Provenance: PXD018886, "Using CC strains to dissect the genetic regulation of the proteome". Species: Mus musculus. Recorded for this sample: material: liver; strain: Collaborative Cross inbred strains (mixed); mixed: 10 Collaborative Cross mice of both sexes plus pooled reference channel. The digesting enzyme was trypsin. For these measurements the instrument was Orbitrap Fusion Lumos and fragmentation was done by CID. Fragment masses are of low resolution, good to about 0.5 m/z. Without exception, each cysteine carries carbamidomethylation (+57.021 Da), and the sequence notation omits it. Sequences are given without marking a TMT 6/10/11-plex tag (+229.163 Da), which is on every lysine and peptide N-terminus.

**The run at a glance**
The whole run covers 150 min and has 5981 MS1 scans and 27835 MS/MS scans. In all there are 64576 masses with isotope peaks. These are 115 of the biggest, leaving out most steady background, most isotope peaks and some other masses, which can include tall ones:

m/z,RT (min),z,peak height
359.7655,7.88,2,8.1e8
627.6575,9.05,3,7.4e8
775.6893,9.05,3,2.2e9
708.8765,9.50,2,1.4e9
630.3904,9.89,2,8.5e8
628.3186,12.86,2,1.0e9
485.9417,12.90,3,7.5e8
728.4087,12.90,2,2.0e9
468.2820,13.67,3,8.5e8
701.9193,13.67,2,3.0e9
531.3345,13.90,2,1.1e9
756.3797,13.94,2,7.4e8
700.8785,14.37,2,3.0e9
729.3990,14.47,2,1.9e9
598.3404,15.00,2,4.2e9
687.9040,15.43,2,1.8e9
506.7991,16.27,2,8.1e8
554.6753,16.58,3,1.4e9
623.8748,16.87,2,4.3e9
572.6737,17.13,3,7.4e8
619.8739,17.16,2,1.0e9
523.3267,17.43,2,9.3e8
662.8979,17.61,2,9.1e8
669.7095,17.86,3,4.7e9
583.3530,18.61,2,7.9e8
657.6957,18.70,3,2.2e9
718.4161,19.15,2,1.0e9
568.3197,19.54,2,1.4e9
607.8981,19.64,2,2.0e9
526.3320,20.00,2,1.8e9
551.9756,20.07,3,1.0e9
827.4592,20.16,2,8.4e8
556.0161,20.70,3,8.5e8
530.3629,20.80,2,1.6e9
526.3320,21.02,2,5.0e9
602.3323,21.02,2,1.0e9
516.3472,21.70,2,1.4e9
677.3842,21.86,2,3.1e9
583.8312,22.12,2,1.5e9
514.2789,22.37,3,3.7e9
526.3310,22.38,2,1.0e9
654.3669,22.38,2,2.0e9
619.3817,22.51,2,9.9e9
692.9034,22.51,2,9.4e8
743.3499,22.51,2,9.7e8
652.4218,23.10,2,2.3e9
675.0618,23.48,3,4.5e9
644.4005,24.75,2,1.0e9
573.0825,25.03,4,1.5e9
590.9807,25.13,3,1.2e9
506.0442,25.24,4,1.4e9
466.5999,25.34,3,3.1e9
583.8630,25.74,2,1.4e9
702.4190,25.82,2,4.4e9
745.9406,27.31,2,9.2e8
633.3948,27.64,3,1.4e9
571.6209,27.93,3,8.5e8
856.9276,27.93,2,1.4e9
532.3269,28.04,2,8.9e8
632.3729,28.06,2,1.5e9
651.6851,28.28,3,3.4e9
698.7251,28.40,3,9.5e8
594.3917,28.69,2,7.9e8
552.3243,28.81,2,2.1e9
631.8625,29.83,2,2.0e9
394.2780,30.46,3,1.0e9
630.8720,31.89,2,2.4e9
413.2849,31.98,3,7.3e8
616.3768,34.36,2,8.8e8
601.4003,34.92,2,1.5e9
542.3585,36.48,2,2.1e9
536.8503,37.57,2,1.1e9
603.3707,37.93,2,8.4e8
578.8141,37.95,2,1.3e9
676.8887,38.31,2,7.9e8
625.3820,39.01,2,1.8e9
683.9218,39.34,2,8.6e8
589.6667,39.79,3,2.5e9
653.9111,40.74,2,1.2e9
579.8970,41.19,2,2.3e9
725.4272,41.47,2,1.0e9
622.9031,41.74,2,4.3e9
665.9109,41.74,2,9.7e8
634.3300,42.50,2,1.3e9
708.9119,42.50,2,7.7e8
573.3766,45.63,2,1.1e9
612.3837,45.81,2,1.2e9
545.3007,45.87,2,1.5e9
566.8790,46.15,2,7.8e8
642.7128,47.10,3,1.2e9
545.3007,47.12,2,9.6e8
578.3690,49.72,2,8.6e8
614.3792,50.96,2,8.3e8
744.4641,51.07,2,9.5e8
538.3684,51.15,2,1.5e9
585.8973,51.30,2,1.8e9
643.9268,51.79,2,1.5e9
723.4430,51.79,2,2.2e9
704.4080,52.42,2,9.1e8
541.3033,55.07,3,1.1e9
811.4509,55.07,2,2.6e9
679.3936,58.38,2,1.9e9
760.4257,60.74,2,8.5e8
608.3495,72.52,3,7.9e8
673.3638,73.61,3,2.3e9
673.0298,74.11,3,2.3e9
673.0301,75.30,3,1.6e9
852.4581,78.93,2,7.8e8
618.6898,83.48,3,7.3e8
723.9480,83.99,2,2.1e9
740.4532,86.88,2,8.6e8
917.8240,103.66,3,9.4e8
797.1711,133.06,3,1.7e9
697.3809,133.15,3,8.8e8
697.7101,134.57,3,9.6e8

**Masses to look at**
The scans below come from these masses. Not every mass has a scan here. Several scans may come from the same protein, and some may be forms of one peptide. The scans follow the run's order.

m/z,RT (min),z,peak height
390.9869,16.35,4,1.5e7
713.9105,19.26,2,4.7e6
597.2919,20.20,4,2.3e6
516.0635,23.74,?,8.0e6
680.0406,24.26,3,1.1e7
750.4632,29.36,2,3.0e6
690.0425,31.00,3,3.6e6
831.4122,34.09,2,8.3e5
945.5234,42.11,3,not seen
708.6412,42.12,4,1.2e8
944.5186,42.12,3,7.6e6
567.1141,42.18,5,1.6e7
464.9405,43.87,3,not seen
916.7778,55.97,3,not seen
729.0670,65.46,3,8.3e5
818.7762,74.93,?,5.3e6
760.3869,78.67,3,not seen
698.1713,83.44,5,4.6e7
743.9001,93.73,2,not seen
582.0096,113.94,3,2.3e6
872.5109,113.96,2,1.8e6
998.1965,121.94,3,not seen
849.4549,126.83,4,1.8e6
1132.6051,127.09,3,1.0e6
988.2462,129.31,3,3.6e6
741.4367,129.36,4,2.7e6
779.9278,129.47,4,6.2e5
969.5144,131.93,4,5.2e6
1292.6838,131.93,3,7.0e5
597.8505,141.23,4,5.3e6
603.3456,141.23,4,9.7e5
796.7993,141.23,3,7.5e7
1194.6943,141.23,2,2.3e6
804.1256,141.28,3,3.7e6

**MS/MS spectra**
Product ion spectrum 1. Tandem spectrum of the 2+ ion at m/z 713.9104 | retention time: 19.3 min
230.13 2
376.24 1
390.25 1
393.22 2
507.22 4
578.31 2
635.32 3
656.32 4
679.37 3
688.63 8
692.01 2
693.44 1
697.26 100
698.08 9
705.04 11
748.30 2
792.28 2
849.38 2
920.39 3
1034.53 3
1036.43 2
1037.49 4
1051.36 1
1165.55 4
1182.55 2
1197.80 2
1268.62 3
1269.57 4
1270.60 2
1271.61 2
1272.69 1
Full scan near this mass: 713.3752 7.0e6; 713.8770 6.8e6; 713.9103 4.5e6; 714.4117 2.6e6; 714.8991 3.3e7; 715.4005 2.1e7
Marked peaks: y(1) +K (376.24) | y(3) +QM (635.32) | y(4) +L (748.30) | y(5) +T (849.38) | b(4) (679.37) | precursor-18^2 (705.04)
Leading candidate: YNATLQMK, probability 0.99
Protein: Rho-related GTP-binding protein RhoD (Rhod, P97348)

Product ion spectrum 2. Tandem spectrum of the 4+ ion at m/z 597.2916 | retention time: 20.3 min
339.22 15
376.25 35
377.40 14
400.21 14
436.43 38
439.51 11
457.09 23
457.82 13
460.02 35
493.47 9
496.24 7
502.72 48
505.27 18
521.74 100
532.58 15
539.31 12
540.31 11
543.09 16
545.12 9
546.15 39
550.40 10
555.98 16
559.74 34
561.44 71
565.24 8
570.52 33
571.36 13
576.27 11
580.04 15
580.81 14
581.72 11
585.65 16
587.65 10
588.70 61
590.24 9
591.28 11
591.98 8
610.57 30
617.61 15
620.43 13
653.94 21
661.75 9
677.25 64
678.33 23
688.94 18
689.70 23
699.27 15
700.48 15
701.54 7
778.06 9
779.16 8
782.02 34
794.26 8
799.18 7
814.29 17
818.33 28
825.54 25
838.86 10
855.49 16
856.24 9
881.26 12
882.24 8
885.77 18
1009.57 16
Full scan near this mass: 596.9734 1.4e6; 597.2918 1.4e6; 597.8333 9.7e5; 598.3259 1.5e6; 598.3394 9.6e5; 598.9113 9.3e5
Marked peaks: y(5) (677.25) | y(7) +GF (881.26) | y(8) +Q (1009.57) | y(13)^2 (794.26) | b(5) (799.18) | b(5)^2 (400.21) | b(9)^2 (653.94) | b(9)^3 (436.43) | b(10)^3 +A (460.02) | b(11)^3 +Q (502.72) | b(12)^2 +G (782.02) | b(13)^2 +F (855.49) | a(3) or y(8)^2 (505.27) | b(12)^3 or b(7)^2 (521.74) | y(5) M+1 (678.33) | y(7) M+1 (882.24)
Leading candidate: GVM[+15.9949]EHLEHQAQGFPEEFR, probability 0.99
Protein: Spectrin beta chain, erythrocytic (Sptb, P15508)

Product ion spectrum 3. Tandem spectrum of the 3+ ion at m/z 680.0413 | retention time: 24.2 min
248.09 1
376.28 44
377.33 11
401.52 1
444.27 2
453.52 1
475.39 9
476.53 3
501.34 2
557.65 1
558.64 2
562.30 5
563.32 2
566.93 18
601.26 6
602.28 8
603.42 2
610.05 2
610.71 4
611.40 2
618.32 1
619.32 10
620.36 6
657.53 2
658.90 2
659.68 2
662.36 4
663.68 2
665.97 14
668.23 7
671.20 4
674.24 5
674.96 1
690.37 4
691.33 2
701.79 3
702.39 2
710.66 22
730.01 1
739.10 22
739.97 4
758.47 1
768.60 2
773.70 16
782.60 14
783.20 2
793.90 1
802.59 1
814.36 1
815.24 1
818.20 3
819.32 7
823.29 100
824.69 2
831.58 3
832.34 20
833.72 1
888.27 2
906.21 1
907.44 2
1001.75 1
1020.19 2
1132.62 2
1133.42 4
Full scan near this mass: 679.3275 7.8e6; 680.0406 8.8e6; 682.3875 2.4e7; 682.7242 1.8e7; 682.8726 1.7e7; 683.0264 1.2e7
Marked peaks: y(1) +K (376.28) | y(2) +V (475.39) | y(3) +S (562.30) | y(4) +G (619.32) | y(5) +A (690.37) | y(6) +E (819.32) | y(9) +NLS (1133.42) | b(6) (818.20) | b(9)^2 +SNL (566.93) | b(13)^2 (739.10) | b(14)^2 +S (782.60) | b(15)^2 +V (832.34) | b(11)-18^2 (665.97) | b(15)-18^2 (823.29) | b(12)^2 or y(12)^2 (710.66) | y(1) M+1 (377.33) | y(2) M+1 (476.53) | y(3) M+1 (563.32) | y(5) M+1 (691.33)
Leading candidate: TASESISNLSEAGSVK, probability 0.99
Protein: CAP-Gly domain-containing linker protein 1 (Clip1, Q922J3)

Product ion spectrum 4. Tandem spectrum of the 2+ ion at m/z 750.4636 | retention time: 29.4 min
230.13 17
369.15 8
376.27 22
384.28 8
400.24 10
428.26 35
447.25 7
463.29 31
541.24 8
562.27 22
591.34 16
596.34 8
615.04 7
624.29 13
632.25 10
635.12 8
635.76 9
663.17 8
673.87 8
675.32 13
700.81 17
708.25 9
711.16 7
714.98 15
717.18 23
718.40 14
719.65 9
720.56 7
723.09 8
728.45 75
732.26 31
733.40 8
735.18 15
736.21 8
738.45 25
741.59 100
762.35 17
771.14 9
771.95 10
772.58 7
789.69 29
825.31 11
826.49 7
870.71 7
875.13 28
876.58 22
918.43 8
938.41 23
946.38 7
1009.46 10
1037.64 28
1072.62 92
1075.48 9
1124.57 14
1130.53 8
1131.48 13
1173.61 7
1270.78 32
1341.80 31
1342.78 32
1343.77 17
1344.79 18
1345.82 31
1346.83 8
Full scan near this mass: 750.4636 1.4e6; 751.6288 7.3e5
Marked peaks: y(1) +K (376.27) | y(2) +S (463.29) | y(3) +V (562.27) | y(4) +L (675.32) | y(5) +S (762.35) | y(6) +N (876.58) | y(8) +PV (1072.62) | y(9) +T (1173.61) | b(2) +PT (428.26) | b(4) +PV (624.29) | b(5) +N (738.45) | b(6) +S (825.31) | b(7) +L (938.41) | b(8) +V (1037.64) | b(9) +S (1124.57) | a(2) (400.24) | a(4) (596.34) | precursor-18^2 (741.59) | b(6) M+1 (826.49)
Leading candidate: PTPVNSLVSK, probability 0.99
Protein: E3 UFM1-protein ligase 1 (Ufl1, Q8CCJ3)

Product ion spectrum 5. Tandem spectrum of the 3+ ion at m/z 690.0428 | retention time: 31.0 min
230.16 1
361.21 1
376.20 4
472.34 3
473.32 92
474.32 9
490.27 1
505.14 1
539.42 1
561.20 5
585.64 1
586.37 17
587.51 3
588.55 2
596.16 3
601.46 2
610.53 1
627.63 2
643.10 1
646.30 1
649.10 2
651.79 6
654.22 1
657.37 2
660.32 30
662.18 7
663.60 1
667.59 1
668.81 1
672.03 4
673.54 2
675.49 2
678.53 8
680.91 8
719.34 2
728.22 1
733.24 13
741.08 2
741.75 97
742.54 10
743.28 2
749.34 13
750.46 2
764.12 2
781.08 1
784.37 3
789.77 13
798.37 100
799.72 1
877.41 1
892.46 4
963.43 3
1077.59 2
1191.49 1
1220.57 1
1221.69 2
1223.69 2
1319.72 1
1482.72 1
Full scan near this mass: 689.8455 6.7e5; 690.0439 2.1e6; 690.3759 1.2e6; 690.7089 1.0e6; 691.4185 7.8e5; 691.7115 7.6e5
Marked peaks: y(1) +K (376.20) | y(2) +P (473.32) | y(3) +I (586.37) | y(4) +Y (749.34) | b(2) +EL (472.34) | b(5) +EYQ (892.46) | b(6) +A (963.43) | b(7) +N (1077.59) | b(8)^2 +N (596.16) | b(9)^2 +Q (660.32) | b(10)^2 +Y (741.75) | b(11)^2 +I (798.37) | b(10)-18^2 or b(10)-17^2 (733.24) | y(2) M+1 (474.32) | y(3) M+1 (587.51) | y(4) M+1 (750.46)
Leading candidate: ELEYQANNQYIPK, probability 0.99
Protein: UDP-glucuronic acid decarboxylase 1 (Uxs1, Q91XL3)

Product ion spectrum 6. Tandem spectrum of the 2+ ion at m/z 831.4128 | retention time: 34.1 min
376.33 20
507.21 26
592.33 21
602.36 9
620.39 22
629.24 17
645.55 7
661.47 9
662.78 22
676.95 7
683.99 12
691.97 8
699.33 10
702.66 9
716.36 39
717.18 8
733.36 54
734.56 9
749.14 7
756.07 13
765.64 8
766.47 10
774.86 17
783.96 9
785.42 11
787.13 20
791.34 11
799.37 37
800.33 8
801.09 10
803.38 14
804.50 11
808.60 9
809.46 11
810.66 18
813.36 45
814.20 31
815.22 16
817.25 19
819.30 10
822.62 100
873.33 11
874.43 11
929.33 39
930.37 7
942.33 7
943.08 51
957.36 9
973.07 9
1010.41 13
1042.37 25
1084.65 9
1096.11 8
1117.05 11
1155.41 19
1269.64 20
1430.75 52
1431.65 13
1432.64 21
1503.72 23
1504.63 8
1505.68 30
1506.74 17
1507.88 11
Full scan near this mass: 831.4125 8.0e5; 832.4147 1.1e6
Marked peaks: y(7) (766.47) | y(8) +Y (929.33) | y(9) +I (1042.37) | y(10) +I (1155.41) | y(11) +N (1269.64) | b(2) +YN (507.21) | b(3) +I (620.39) | b(4) +I (733.36) | b(6) +YN (1010.41) | b(10) (1430.75) | y(7)-17 (749.14) | b(3)-18 (602.36) | b(4)-17 (716.36) | a(3) (592.33) | precursor-18^2 (822.62) | b(4)-17 M+1 (717.18) | b(4) M+1 (734.56) | y(8) M+1 (930.37) | b(10) M+1 (1431.65)
Leading candidate: YNIIYNMSSDGR, probability 0.99
Protein: Cytochrome P450 4A14 (Cyp4a14, O35728)

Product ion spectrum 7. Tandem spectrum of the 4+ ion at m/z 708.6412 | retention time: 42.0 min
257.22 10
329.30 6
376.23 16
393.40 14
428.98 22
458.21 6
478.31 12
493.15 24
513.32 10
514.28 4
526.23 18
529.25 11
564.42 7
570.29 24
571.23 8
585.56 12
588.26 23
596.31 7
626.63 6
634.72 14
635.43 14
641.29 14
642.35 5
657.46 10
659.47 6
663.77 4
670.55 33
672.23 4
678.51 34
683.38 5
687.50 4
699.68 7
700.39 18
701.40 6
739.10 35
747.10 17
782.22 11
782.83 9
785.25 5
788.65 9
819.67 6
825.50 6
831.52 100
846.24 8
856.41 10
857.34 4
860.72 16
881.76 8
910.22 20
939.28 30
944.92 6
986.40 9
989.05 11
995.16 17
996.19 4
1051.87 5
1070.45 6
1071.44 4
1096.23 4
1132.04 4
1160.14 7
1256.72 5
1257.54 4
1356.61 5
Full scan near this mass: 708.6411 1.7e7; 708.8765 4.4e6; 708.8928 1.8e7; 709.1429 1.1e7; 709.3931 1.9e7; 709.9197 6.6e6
Marked peaks: y(1) +K (376.23) | y(2) +H (513.32) | y(2)^2 (257.22) | y(3) +G (570.29) | y(4) +A (641.29) | y(6) +LA (825.50) | y(10)^2 (585.56) | y(12)^2 +AV (670.55) | y(13)^2 +H (739.10) | y(13)^3 (493.15) | y(14)^2 +V (788.65) | y(14)^3 (526.23) | y(15)^2 +D (846.24) | y(15)^3 (564.42) | y(16)^2 +A (881.76) | y(16)^3 (588.26) | y(17)^2 +D (939.28) | y(18)^3 +V (659.47) | b(2) +EV (458.21) | b(3) +A (529.25) | b(4) +Q (657.46) | b(5) +Q (785.25) | b(5)^2 (393.40) | b(6) +A (856.41) | b(6)^2 (428.98) | b(7)^2 +V (478.31) | b(8) +D (1070.45) | b(10) +AD (1256.72) | b(11)^2 +V (678.51) | b(12)^2 +H (747.10) | b(13)^2 +A (782.22) | b(14)^2 +V (831.52) | b(15)^2 +G (860.72) | b(16)^2 +V (910.22) | b(20)^2 (1096.23) | b(22)^2 +AG (1160.14) | b(18)-18^2 (995.16) | y(2) M+1 (514.28) | y(3) M+1 (571.23) | y(4) M+1 (642.35) | b(6) M+1 (857.34) | b(8) M+1 (1071.44) | b(10) M+1 (1257.54)
Leading candidate: EVAQQAVDADVHAVGVSTLAAGHK, probability 0.99
Protein: Methylmalonyl-CoA mutase, mitochondrial (Mmut, P16332)

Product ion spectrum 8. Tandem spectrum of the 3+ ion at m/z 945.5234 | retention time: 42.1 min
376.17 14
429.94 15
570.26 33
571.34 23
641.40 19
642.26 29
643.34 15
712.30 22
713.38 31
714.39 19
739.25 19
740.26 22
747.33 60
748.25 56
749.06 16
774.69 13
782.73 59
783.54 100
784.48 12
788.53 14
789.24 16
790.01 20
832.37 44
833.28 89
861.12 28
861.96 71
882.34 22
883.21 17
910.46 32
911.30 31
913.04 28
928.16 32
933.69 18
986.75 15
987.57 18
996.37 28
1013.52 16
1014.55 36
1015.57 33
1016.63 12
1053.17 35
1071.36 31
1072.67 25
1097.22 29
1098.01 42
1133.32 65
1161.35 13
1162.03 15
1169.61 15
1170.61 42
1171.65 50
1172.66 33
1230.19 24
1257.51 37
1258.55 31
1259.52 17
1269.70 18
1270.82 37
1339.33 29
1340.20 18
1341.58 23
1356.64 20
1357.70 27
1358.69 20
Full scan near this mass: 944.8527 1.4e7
Marked peaks: y(1) +K (376.17) | y(3) +GH (570.26) | y(4) +A (641.40) | y(5) +A (712.30) | y(8) +STL (1013.52) | y(10) +GV (1169.61) | y(14)^2 (788.53) | b(8) (1071.36) | b(10) +AD (1257.51) | b(11) +V (1356.64) | b(12)^2 +H (747.33) | b(13)^2 +A (782.73) | b(14)^2 +V (832.37) | b(15)^2 +G (861.12) | b(16)^2 +V (910.46) | b(10) M+1 (1258.55)
Leading candidate: EVAQ[+0.9840]QAVDADVHAVGVSTLAAGHK via the M+2 peak, probability 0.35; or EVAQQ[+0.9840]AVDADVHAVGVSTLAAGHK via the M+2 peak, probability 0.30; or EVAQQAVDADVHAVGVSTLAAGHK via the M+3 peak, probability 0.15; or something else, probability 0.20
Deamidation and a 13C precursor both add about 1 Da.
Protein: Methylmalonyl-CoA mutase, mitochondrial (Mmut, P16332), if the peptide is right

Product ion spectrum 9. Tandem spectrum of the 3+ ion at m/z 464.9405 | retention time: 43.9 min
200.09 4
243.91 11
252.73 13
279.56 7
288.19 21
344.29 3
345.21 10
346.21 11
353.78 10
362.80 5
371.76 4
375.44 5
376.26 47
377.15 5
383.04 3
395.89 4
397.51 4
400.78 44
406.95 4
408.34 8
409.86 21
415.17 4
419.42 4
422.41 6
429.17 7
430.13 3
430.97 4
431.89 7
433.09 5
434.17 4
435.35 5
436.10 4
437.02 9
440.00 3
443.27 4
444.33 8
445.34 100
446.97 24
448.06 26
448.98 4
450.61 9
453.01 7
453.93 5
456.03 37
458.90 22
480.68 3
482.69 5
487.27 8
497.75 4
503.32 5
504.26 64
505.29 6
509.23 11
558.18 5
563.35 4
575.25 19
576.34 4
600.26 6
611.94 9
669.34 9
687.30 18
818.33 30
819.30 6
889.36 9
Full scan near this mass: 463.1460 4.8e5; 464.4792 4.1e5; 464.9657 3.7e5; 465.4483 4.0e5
Marked peaks: y(1) +K (376.26) | y(2) +Q (504.26) | y(2)^2 (252.73) | y(3) +A (575.25) | y(3)^2 (288.19) | y(4)^2 +M (353.78) | b(3) +AWL (600.26) | b(4) +S (687.30) | b(5) +M (818.33) | b(5)^2 (409.86) | b(6) +A (889.36) | b(6)^2 (445.34) | b(7)^2 +Q (509.23) | b(4)-18 (669.34) | b(5)-18^2 (400.78) | precursor-18^3 (458.90) | y(1) M+1 (377.15) | y(2) M+1 (505.29) | y(3) M+1 (576.34) | b(5) M+1 (819.30)
Leading candidate: AWLSMAQK, probability 0.98
Protein: Spectrin beta chain, erythrocytic (Sptb, P15508)

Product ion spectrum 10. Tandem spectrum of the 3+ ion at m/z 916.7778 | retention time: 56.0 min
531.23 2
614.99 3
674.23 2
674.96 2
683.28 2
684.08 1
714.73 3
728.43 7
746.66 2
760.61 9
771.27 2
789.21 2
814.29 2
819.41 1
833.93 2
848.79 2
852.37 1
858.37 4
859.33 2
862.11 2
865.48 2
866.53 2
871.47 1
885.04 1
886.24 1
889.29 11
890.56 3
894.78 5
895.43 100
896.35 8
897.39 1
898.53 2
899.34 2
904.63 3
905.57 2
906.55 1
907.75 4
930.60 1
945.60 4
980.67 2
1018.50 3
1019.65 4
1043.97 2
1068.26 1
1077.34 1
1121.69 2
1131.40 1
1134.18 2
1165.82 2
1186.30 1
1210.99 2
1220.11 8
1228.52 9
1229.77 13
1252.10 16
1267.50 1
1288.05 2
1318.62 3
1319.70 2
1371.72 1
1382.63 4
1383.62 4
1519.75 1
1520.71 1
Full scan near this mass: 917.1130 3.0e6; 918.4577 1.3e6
Marked peaks: y(8) (858.37) | y(9) +C (1018.50) | y(11) +PI (1228.52) | y(11)^2 (614.99) | b(12) (1382.63) | b(13)^2 +H (760.61) | b(15)^2 +PI (865.48) | b(16)^2 +C (945.60) | b(20)^2 (1165.82) | y(17)-18^2 or y(17)-17^2 (889.29) | y(8) M+1 (859.33)
Leading candidate: M[+15.9949]EAAGFTVSGADHPICPVMLGDAR via the M+1 peak, probability 0.99
Protein: 2-amino-3-ketobutyrate coenzyme A ligase, mitochondrial (Gcat, O88986)

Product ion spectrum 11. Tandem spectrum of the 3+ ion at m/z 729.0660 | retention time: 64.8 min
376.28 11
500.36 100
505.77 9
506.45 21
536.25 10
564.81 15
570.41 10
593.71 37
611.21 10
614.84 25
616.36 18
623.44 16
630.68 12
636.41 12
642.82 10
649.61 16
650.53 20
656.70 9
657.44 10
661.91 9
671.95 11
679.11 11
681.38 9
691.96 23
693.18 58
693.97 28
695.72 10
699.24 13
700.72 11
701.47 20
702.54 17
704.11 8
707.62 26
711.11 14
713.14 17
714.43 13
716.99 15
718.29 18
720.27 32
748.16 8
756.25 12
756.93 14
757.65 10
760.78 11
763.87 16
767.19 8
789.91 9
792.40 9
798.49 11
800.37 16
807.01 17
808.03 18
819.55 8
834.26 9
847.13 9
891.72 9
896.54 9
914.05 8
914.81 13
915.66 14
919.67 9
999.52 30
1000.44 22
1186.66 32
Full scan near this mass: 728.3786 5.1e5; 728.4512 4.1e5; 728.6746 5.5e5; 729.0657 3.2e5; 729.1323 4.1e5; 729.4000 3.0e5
Marked peaks: y(1) +K (376.28) | y(7) (999.52) | y(10)^2 +EAW (693.18) | b(6) (800.37) | b(9) +EAW (1186.66) | y(12)-18^2 (748.16) | b(15)-18^2 (896.54) | y(7)^2 or b(8)^2 (500.36) | b(9)^2 or y(8)^2 (593.71)
Leading candidate: IQNSGAEAWPPGVCLK, probability 0.90
Protein: Protein ILRUN (Ilrun, Q3TT38)

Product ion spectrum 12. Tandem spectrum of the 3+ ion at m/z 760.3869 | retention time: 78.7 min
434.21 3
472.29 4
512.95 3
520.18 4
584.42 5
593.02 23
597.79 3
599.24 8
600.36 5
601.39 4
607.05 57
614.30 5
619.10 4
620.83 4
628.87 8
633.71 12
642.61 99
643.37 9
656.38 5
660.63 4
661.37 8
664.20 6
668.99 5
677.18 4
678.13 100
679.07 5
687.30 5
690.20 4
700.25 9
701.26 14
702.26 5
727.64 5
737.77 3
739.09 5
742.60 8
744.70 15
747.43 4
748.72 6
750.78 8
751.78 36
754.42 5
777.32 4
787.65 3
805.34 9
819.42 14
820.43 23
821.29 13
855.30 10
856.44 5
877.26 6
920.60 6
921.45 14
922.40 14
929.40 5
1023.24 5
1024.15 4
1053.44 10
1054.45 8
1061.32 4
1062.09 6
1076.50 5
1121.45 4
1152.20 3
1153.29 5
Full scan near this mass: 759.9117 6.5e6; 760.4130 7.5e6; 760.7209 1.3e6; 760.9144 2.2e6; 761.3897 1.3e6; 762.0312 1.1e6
Marked peaks: y(3) +HCR (472.29) | y(5) +AF (690.20) | y(6) +D (805.34) | b(4) (614.30) | b(5) +L (727.64) | b(6) +Q (855.30) | b(17)^2 (1053.44) | b(6) M+1 (856.44)
Leading candidate: IIGTLQNSAEFADAFHCR, probability 0.90
Protein: Neprilysin (Mme, Q61391)

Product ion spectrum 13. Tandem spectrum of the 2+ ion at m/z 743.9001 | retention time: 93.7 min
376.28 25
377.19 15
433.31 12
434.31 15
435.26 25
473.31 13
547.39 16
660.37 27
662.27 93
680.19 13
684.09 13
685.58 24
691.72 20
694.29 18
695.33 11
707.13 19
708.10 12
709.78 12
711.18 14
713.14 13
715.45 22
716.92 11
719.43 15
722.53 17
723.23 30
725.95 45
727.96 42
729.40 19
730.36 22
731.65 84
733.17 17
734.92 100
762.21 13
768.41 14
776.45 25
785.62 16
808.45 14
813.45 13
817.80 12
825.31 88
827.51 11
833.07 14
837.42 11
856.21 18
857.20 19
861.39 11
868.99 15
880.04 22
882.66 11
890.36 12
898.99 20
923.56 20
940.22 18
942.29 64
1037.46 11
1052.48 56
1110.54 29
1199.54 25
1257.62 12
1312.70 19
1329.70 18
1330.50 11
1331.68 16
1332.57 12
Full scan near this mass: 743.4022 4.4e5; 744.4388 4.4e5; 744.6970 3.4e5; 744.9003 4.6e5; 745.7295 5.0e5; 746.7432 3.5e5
Marked peaks: y(3) +FIR (435.26) | y(6) +NFE (825.31) | y(9) +GID (1110.54) | b(1) +F (377.19) | b(2) +G (434.31) | b(3) +I (547.39) | b(4) +D (662.27) | b(5) +N (776.45) | b(6) +F (923.56) | b(7) +E (1052.48) | b(8) +F (1199.54) | b(9) +I (1312.70) | y(5)-17 (694.29) | precursor-18^2 (734.92)
Leading candidate: FGIDNFEFIR, probability 0.99
Protein: Protein kinase C eta type (Prkch, P23298)

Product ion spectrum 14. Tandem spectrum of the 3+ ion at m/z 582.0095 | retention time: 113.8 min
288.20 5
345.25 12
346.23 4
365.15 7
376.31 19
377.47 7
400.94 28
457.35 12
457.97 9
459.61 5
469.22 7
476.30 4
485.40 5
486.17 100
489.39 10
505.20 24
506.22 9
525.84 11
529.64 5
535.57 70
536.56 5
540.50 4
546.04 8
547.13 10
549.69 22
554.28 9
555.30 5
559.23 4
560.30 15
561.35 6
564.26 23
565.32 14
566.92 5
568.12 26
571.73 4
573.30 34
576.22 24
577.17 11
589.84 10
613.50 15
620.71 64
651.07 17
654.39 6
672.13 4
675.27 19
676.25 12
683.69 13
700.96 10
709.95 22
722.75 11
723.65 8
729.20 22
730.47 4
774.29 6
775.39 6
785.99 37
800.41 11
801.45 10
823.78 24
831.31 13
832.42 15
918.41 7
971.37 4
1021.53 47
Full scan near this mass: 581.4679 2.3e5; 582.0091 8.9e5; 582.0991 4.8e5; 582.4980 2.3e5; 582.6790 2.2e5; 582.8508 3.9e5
Marked peaks: y(2) +LR (288.20) | y(3) +G (345.25) | y(4) +C (505.20) | y(5) +A (576.22) | y(6) +V (675.27) | y(7) +V (774.29) | y(8) +G (831.31) | b(2) +VF (476.30) | b(3) +P (573.30) | b(6) +GVA (800.41) | b(7)^2 +L (457.35) | b(8)^2 +G (486.17) | b(9)^2 +V (535.57) | b(11)^2 +VA (620.71) | y(5)-17 (559.23) | y(4) M+1 (506.22) | y(5) M+1 (577.17)
Leading candidate: VFPGVALGVVACGLR, probability 0.99
Protein: NADP-dependent malic enzyme (Me1, P06801)

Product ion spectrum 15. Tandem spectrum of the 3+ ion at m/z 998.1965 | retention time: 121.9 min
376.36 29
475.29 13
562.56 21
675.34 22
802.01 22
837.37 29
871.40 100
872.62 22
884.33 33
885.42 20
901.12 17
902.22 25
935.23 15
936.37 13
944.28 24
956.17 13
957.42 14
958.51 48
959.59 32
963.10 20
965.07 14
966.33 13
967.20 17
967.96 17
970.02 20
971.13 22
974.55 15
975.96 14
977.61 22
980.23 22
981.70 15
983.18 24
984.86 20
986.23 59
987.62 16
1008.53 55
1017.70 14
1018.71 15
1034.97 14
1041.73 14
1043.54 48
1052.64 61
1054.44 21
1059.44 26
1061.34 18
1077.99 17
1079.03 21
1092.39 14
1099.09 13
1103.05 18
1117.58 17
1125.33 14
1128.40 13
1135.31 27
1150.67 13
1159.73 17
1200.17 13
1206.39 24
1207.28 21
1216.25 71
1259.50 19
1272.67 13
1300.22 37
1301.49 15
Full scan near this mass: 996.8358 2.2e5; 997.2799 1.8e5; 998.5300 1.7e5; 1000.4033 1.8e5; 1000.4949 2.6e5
Marked peaks: y(1) +K (376.36) | y(2) +V (475.29) | y(4) +IS (675.34) | y(6) +PV (871.40) | y(7) +S (958.51) | y(8) +T (1059.44) | y(15)^2 (944.28) | b(7) (1008.53) | b(9) +PT (1206.39) | b(12)^2 +PWL (802.01) | b(13)^2 +A (837.37) | b(14)^2 +E (902.22) | b(17)^2 +MTS (1061.34) | b(19)^2 +PV (1159.73) | b(20)^2 +I (1216.25) | b(21)^2 +S (1259.50) | b(17)-18^2 (1052.64) | b(19)-18^2 (1150.67) | b(22)-18^2 (1300.22) | y(7) M+1 (959.59) | b(9) M+1 (1207.28)
Leading candidate: LSDSQTM[+15.9949]PTPWLAEMTSPVISVK, probability 0.95
Protein: Coxsackievirus and adenovirus receptor homolog (Cxadr, P97792)

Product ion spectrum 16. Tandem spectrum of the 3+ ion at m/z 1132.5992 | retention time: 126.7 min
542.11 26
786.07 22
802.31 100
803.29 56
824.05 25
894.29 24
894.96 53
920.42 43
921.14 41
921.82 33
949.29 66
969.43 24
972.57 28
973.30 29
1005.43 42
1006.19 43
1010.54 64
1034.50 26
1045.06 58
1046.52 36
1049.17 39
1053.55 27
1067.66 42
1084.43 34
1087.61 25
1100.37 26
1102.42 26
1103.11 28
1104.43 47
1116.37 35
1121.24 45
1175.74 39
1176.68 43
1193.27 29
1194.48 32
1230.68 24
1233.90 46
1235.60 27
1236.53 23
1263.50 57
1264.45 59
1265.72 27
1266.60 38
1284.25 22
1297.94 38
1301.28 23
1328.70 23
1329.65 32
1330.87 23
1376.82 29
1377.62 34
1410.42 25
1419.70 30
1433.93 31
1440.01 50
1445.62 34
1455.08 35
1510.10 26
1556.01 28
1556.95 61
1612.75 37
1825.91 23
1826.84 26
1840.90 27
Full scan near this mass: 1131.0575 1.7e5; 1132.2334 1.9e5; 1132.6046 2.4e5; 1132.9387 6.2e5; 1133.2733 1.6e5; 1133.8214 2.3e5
Marked peaks: y(8) (802.31) | y(10) +N[+0.9840]E (1046.52) | y(11) +F (1193.27) | y(12) +A (1264.45) | y(13) +I (1377.62) | y(18) (1840.90) | y(18)^2 (921.14) | y(20)^2 +GI (1006.19) | y(21)^2 +G (1034.50) | y(22)^2 +V (1084.43) | b(3) +IQA (542.11) | b(8) (969.43) | b(11) +LFV (1328.70) | b(14) +GGI (1556.01) | b(15) +G (1612.75) | b(19)^2 (1010.54) | b(21)^2 +IA (1102.42) | b(22)^2 +F (1175.74) | b(24)^2 +N[+0.9840]E (1297.94) | y(8) M+1 (803.29)
Leading candidate: IQAAGGIELFVGGIGPDGHIAFN[+0.9840]EPGSSLVSR, probability 0.60; or something else, probability 0.40
Protein: Glucosamine-6-phosphate deaminase 1 (Gnpda1, O88958), if the peptide is right

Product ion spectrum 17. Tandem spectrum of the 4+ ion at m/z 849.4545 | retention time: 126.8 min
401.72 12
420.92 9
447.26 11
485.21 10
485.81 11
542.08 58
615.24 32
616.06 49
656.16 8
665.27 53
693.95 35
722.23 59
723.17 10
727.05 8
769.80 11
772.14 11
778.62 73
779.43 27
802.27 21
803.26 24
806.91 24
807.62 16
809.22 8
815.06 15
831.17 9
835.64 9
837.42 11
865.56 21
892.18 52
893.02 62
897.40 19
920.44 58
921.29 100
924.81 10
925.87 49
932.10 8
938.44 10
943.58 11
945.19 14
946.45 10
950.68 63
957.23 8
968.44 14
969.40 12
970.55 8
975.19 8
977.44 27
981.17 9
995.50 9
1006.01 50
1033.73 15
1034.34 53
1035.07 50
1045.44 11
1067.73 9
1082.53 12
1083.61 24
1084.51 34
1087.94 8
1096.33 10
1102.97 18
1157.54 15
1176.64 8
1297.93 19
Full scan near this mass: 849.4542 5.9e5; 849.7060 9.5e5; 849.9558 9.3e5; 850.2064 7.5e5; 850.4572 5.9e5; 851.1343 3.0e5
Marked peaks: y(8) (802.27) | y(8)^2 (401.72) | y(10) +NE (1045.44) | y(17)^2 (892.18) | y(18)^2 +G (920.44) | y(19)^2 +I (977.44) | y(21)^2 +GG (1034.34) | y(22)^2 +V (1083.61) | y(23)^2 +F (1157.54) | b(9) (1082.53)
Leading candidate: IQAAGGIELFVGGIGPDGHIAFNEPGSSLVSR, probability 0.90
Protein: Glucosamine-6-phosphate deaminase 1 (Gnpda1, O88958)

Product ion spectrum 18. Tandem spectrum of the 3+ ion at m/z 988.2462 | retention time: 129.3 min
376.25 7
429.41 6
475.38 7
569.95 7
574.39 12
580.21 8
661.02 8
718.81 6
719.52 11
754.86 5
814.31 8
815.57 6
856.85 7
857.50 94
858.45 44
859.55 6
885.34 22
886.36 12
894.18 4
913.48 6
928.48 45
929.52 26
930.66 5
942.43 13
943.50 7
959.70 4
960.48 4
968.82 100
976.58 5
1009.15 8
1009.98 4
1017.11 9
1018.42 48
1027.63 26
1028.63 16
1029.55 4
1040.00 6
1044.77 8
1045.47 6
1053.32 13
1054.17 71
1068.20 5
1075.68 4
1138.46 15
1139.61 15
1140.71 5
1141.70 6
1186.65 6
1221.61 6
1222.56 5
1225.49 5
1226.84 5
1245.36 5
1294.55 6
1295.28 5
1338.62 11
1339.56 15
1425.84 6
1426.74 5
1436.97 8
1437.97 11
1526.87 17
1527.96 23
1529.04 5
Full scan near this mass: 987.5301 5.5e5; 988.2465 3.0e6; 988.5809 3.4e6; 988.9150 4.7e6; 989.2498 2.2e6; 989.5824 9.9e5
Marked peaks: y(1) +K (376.25) | y(2) +V (475.38) | y(3) +V (574.39) | y(6) +PSV (857.50) | y(6)^2 (429.41) | y(7) +A (928.48) | y(8) +V (1027.63) | y(11) +AQL (1339.56) | y(12) +P (1436.97) | y(12)^2 (718.81) | b(5) (814.31) | b(6) +A (885.34) | b(7) +G (942.43) | b(9) +PV (1138.46) | b(10) +S (1225.49) | b(11) +L (1338.62) | b(12) +S (1425.84) | b(13) +T (1526.87) | b(17)^2 (968.82) | b(18)^2 +V (1018.42) | b(19)^2 +A (1053.32) | b(13)-18^2 (754.86) | b(18)-18^2 (1009.15) | b(19)-18^2 (1044.77) | y(6) M+1 (858.45) | b(6) M+1 (886.36) | y(7) M+1 (929.52) | b(7) M+1 (943.50) | y(8) M+1 (1028.63) | b(12) M+1 (1426.74)
Leading candidate: DLENLAGPVSLSTPAQLVAPSVVVK, probability 0.99
Protein: Lipopolysaccharide-responsive and beige-like anchor protein (Lrba, Q9ESE1)

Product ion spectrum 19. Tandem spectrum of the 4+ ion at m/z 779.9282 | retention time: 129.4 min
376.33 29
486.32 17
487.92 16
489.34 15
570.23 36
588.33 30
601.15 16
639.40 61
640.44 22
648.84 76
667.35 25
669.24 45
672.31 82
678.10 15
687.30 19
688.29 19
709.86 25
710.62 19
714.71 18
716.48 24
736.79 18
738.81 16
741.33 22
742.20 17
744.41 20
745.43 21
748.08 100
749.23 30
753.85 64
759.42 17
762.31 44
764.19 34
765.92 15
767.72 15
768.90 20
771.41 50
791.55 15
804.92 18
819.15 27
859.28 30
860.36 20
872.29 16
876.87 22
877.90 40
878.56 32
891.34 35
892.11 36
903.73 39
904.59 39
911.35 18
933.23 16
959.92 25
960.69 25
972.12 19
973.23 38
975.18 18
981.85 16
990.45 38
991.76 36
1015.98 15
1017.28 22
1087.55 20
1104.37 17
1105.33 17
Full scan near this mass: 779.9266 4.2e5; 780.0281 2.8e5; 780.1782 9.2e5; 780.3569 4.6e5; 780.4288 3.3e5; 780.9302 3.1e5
Marked peaks: y(4) (486.32) | y(5) +D (601.15) | y(8) +NQF (990.45) | y(13)^2 (741.33) | y(16)^2 +GLE (891.34) | y(18)^2 +LH (1015.98) | b(4) (687.30) | b(5) +G (744.41) | b(6) +N[+0.9840] (859.28) | b(8) +GG (973.23) | b(13)^2 (753.85) | b(16)^2 +ELG (903.73) | b(17)^2 +H (972.12) | b(23)^3 (877.90) | b(3)-18 (570.23) | b(4)-18 or b(11)^2 (669.24) | y(6) or b(20)^3 (748.08) | b(6) M+1 (860.36)
Leading candidate: CVVVGN[+0.9840]GGILHGLELGHALNQFDVVIR, probability 0.90
Protein: Lactosylceramide alpha-2,3-sialyltransferase (St3gal5, O88829)

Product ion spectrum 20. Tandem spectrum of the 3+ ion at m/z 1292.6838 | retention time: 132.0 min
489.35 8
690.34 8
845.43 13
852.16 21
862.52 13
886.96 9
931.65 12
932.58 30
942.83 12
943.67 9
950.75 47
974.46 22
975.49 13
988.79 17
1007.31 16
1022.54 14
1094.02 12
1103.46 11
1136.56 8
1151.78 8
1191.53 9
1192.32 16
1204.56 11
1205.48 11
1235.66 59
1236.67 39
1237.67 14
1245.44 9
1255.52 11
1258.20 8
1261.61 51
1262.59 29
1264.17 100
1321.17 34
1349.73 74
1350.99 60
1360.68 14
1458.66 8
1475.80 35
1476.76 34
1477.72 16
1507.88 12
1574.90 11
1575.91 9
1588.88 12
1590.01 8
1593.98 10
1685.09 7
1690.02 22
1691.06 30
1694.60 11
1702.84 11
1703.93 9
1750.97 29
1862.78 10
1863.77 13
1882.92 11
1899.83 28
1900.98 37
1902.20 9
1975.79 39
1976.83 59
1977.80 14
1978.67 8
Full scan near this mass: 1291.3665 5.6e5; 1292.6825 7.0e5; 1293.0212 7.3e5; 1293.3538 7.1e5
Marked peaks: y(2) +LK (489.35) | y(6) (974.46) | y(7) +E (1103.46) | y(8) +T (1204.56) | y(9) +G (1261.61) | y(10) +V (1360.68) | y(11) +D (1475.80) | y(12) +L (1588.88) | y(13) +T (1690.02) | y(15) +PI (1899.83) | y(15)^2 (950.75) | y(16)^2 +L (1007.31) | y(18)^2 +Q[+0.9840]C (1151.78) | y(20)^2 +PQ (1264.17) | y(21)^2 +N (1321.17) | y(25)^2 (1507.88) | y(27)^2 +TA (1593.98) | b(4) (690.34) | b(6) +TA (862.52) | b(7) +C (1022.54) | b(9) +GG (1136.56) | b(10) +V (1235.66) | b(11) +N (1349.73) | b(13) +PQ (1574.90) | b(15) +Q[+0.9840]C (1863.77) | b(15)^2 (932.58) | b(16) +L (1976.83) | b(16)^2 (988.79) | b(18)^2 +PI (1094.02) | b(29)^2 (1694.60) | b(30)^2 +L (1750.97) | y(11)-17 (1458.66) | b(20)-18^2 (1192.32) | b(29)-18^2 (1685.09) | y(13)^2 or b(6)-17 (845.43) | y(6) M+1 (975.49) | y(8) M+1 (1205.48) | b(10) M+1 (1236.67) | y(9) M+1 (1262.59) | y(11) M+1 (1476.76) | b(13) M+1 (1575.91) | y(12) M+1 (1590.01) | y(15) M+1 (1900.98) | b(16) M+1 (1977.80)
Leading candidate: LALYTACGGVNPQQ[+0.9840]CLPITLDVGTENEELLK, probability 0.45; or LALYTACGGVNPQ[+0.9840]QCLPITLDVGTENEELLK, probability 0.30; or LALYTACGGVNPQQCLPITLDVGTENEELLK via the M+1 peak, probability 0.15
Protein: NADP-dependent malic enzyme (Me1, P06801)

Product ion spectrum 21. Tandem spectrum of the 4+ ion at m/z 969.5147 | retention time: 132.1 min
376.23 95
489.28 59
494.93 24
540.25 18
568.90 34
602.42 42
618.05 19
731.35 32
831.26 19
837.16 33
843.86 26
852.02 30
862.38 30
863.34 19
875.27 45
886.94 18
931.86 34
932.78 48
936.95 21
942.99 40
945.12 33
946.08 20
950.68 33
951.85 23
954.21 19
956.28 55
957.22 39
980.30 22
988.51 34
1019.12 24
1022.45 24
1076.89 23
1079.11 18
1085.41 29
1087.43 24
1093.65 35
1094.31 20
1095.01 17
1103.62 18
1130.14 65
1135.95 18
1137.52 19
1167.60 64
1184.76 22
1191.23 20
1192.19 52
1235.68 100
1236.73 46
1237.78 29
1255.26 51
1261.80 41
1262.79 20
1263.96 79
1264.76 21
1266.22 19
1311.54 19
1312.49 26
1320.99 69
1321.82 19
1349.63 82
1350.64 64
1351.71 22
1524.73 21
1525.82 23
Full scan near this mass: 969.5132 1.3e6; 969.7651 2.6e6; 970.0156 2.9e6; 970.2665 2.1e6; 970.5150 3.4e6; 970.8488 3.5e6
Marked peaks: y(1) +K (376.23) | y(2) +L (489.28) | y(3) +L (602.42) | y(4) +E (731.35) | y(7) +ENE (1103.62) | y(9) +GT (1261.80) | y(15)^2 (950.68) | y(17)^2 +CL (1087.43) | y(20)^2 +PQQ (1263.96) | y(21)^2 +N (1320.99) | b(6) (862.38) | b(7) +C (1022.45) | b(8)^2 +G (540.25) | b(10) +GV (1235.68) | b(11) +N (1349.63) | b(14)^2 +PQQ (852.02) | b(15)^2 +C (931.86) | b(16)^2 +L (988.51) | b(18)^2 +PI (1093.65) | b(6) M+1 (863.34) | b(10) M+1 (1236.73) | y(9) M+1 (1262.79) | b(11) M+1 (1350.64)
Leading candidate: LALYTACGGVNPQQCLPITLDVGTENEELLK, probability 0.90
Protein: NADP-dependent malic enzyme (Me1, P06801)

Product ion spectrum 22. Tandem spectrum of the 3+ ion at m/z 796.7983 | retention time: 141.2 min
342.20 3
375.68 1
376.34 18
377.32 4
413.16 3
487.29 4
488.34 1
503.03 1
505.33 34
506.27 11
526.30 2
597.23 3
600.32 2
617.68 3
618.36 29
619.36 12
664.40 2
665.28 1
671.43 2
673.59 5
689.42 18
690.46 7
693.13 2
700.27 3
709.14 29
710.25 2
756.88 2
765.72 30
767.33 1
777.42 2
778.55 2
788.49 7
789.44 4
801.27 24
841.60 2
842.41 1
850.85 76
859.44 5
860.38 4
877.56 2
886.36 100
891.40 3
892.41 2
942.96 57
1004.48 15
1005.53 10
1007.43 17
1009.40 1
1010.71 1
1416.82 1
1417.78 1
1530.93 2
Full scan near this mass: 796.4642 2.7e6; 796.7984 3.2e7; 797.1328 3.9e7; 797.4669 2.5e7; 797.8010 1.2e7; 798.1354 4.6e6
Marked peaks: y(1) +K (376.34) | y(2) +E (505.33) | y(3) +I (618.36) | y(4) +A (689.42) | y(5) +V (788.49) | y(6) +A (859.44) | b(4) (664.40) | b(5) +L (777.42) | b(6) +N (891.40) | b(7) +L (1004.48) | b(10)^2 +PED (673.59) | b(11) +A (1416.82) | b(11)^2 (709.14) | b(12)^2 +I (765.72) | b(13)^2 +A (801.27) | b(14)^2 +V (850.85) | b(15)^2 +A (886.36) | b(16)^2 +I (942.96) | b(17)^2 +E (1007.43) | y(2)-18 (487.29) | y(3)-18 (600.32) | y(1) M+1 (377.32) | y(2)-18 M+1 (488.34) | y(2) M+1 (506.27) | y(3) M+1 (619.36) | b(4) M+1 (665.28) | y(4) M+1 (690.46) | y(5) M+1 (789.44) | y(6) M+1 (860.38) | b(6) M+1 (892.41) | b(7) M+1 (1005.53)
Leading candidate: SSFLLNLPEDAIAVAIEK, probability 0.99
Protein: Carboxylesterase 1E (Ces1e, Q64176)

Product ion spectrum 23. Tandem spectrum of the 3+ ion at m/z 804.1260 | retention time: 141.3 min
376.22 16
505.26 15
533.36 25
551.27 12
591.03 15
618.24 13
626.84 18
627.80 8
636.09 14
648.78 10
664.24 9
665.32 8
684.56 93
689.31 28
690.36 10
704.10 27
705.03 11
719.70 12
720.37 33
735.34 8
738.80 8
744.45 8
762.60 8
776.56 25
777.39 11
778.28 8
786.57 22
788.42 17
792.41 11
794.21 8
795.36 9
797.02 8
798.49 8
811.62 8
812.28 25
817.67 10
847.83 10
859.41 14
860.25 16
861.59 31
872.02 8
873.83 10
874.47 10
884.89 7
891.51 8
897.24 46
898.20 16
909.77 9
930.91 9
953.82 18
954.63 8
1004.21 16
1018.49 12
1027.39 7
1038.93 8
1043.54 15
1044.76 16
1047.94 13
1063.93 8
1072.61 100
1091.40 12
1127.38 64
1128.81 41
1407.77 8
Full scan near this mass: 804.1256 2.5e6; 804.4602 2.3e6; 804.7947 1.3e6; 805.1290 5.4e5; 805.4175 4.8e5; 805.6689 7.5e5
Compared with scan 22, the neutral mass is about 21.98 Da heavier. Recurring here: scan 22's b(4), b(6), y(1), y(2), y(3), y(4), y(5) and y(6). Moved by the same mass, divided by the ion's charge: scan 22's b(10)^2 to 684.56, b(11)^2 to 720.37, b(12)^2 to 776.56, b(13)^2 to 812.28, b(14)^2 to 861.59.
Marked peaks: y(1) +K (376.22) | y(2) +E (505.26) | y(3) +I (618.24) | y(4) +A (689.31) | y(5) +V (788.42) | y(6) +A (859.41) | y(8) +AI (1043.54) | y(9)^2 +D[+21.9819] (591.03) | y(11)^2 +PE (704.10) | y(13)^2 +NL (817.67) | y(14)^2 +L (873.83) | y(15)^2 +L (930.91) | y(16)^2 +F (1004.21) | y(17)^2 +S (1047.94) | b(3) +SSF (551.27) | b(4) +L (664.24) | b(6) +LN (891.51) | b(10)^2 (684.56) | b(11)^2 +A (720.37) | b(12)^2 +I (776.56) | b(13)^2 +A (812.28) | b(14)^2 +V (861.59) | b(15)^2 +A (897.24) | y(4) M+1 (690.36)
Leading candidate: SSFLLNLPEDAIAVAIEK, carrying a sodium ion in place of a proton (+21.982 Da) at an undetermined site, probability 0.90
Protein: Carboxylesterase 1E (Ces1e, Q64176)

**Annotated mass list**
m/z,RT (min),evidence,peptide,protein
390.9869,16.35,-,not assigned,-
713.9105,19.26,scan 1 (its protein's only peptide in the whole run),YNATLQMK,Rhod (rests on one peptide)
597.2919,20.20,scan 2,GVM[+15.9949]EHLEHQAQGFPEEFR,Sptb
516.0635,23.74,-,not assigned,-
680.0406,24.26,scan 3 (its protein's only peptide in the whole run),TASESISNLSEAGSVK,Clip1 (rests on one peptide)
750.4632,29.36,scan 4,PTPVNSLVSK,Ufl1
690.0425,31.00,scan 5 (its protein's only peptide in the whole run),ELEYQANNQYIPK,Uxs1 (rests on one peptide)
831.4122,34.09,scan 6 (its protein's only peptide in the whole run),YNIIYNMSSDGR,Cyp4a14 (rests on one peptide)
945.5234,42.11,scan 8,EVAQ[+0.9840]QAVDADVHAVGVSTLAAGHK via the M+2 peak (only a guess),"Mmut, if the peptide is right"
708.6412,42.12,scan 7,EVAQQAVDADVHAVGVSTLAAGHK,Mmut
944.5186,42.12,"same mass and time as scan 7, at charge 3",EVAQQAVDADVHAVGVSTLAAGHK,Mmut
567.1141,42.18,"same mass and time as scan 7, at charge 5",EVAQQAVDADVHAVGVSTLAAGHK,Mmut
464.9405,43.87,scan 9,AWLSMAQK,Sptb
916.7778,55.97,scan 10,M[+15.9949]EAAGFTVSGADHPICPVMLGDAR via the M+1 peak,Gcat
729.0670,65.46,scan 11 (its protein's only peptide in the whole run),IQNSGAEAWPPGVCLK,Ilrun (rests on one peptide)
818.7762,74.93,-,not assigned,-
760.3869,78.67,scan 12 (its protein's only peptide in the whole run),IIGTLQNSAEFADAFHCR,Mme (rests on one peptide)
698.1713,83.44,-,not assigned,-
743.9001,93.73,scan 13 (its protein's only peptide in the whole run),FGIDNFEFIR,Prkch (rests on one peptide)
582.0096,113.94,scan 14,VFPGVALGVVACGLR,Me1
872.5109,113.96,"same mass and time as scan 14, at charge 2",VFPGVALGVVACGLR,Me1
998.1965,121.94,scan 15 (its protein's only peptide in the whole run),LSDSQTM[+15.9949]PTPWLAEMTSPVISVK,Cxadr (rests on one peptide)
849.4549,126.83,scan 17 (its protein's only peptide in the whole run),IQAAGGIELFVGGIGPDGHIAFNEPGSSLVSR,Gnpda1 (rests on one peptide)
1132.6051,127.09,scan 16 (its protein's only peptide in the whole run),IQAAGGIELFVGGIGPDGHIAFN[+0.9840]EPGSSLVSR (uncertain),"Gnpda1, if the peptide is right (rests on one peptide)"
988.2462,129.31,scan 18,DLENLAGPVSLSTPAQLVAPSVVVK,Lrba
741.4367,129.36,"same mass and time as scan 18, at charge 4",DLENLAGPVSLSTPAQLVAPSVVVK,Lrba
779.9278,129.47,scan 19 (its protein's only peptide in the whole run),CVVVGN[+0.9840]GGILHGLELGHALNQFDVVIR,St3gal5 (rests on one peptide)
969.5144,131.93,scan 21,LALYTACGGVNPQQCLPITLDVGTENEELLK,Me1
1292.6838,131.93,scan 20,LALYTACGGVNPQQ[+0.9840]CLPITLDVGTENEELLK (modification uncertain),Me1
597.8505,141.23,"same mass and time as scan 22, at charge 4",SSFLLNLPEDAIAVAIEK,Ces1e
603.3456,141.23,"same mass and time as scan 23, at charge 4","SSFLLNLPEDAIAVAIEK plus a sodium ion in place of a proton (+21.982 Da), site not determined",Ces1e
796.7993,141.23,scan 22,SSFLLNLPEDAIAVAIEK,Ces1e
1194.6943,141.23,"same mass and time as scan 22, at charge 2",SSFLLNLPEDAIAVAIEK,Ces1e
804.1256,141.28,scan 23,SSFLLNLPEDAIAVAIEK with a sodium ion in place of a proton (+21.982 Da); the site is not settled,Ces1e

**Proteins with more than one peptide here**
- Scans 2 and 9: 2 peptides of Spectrin beta chain, erythrocytic (Sptb, P15508). These scans cover residues 789-806 and 1067-1074 of its 2128 residues.
- Scans 14, 20 and 21: 2 peptides of NADP-dependent malic enzyme (Me1, P06801). These scans cover residues 174-204 and 457-471 of its 572 residues.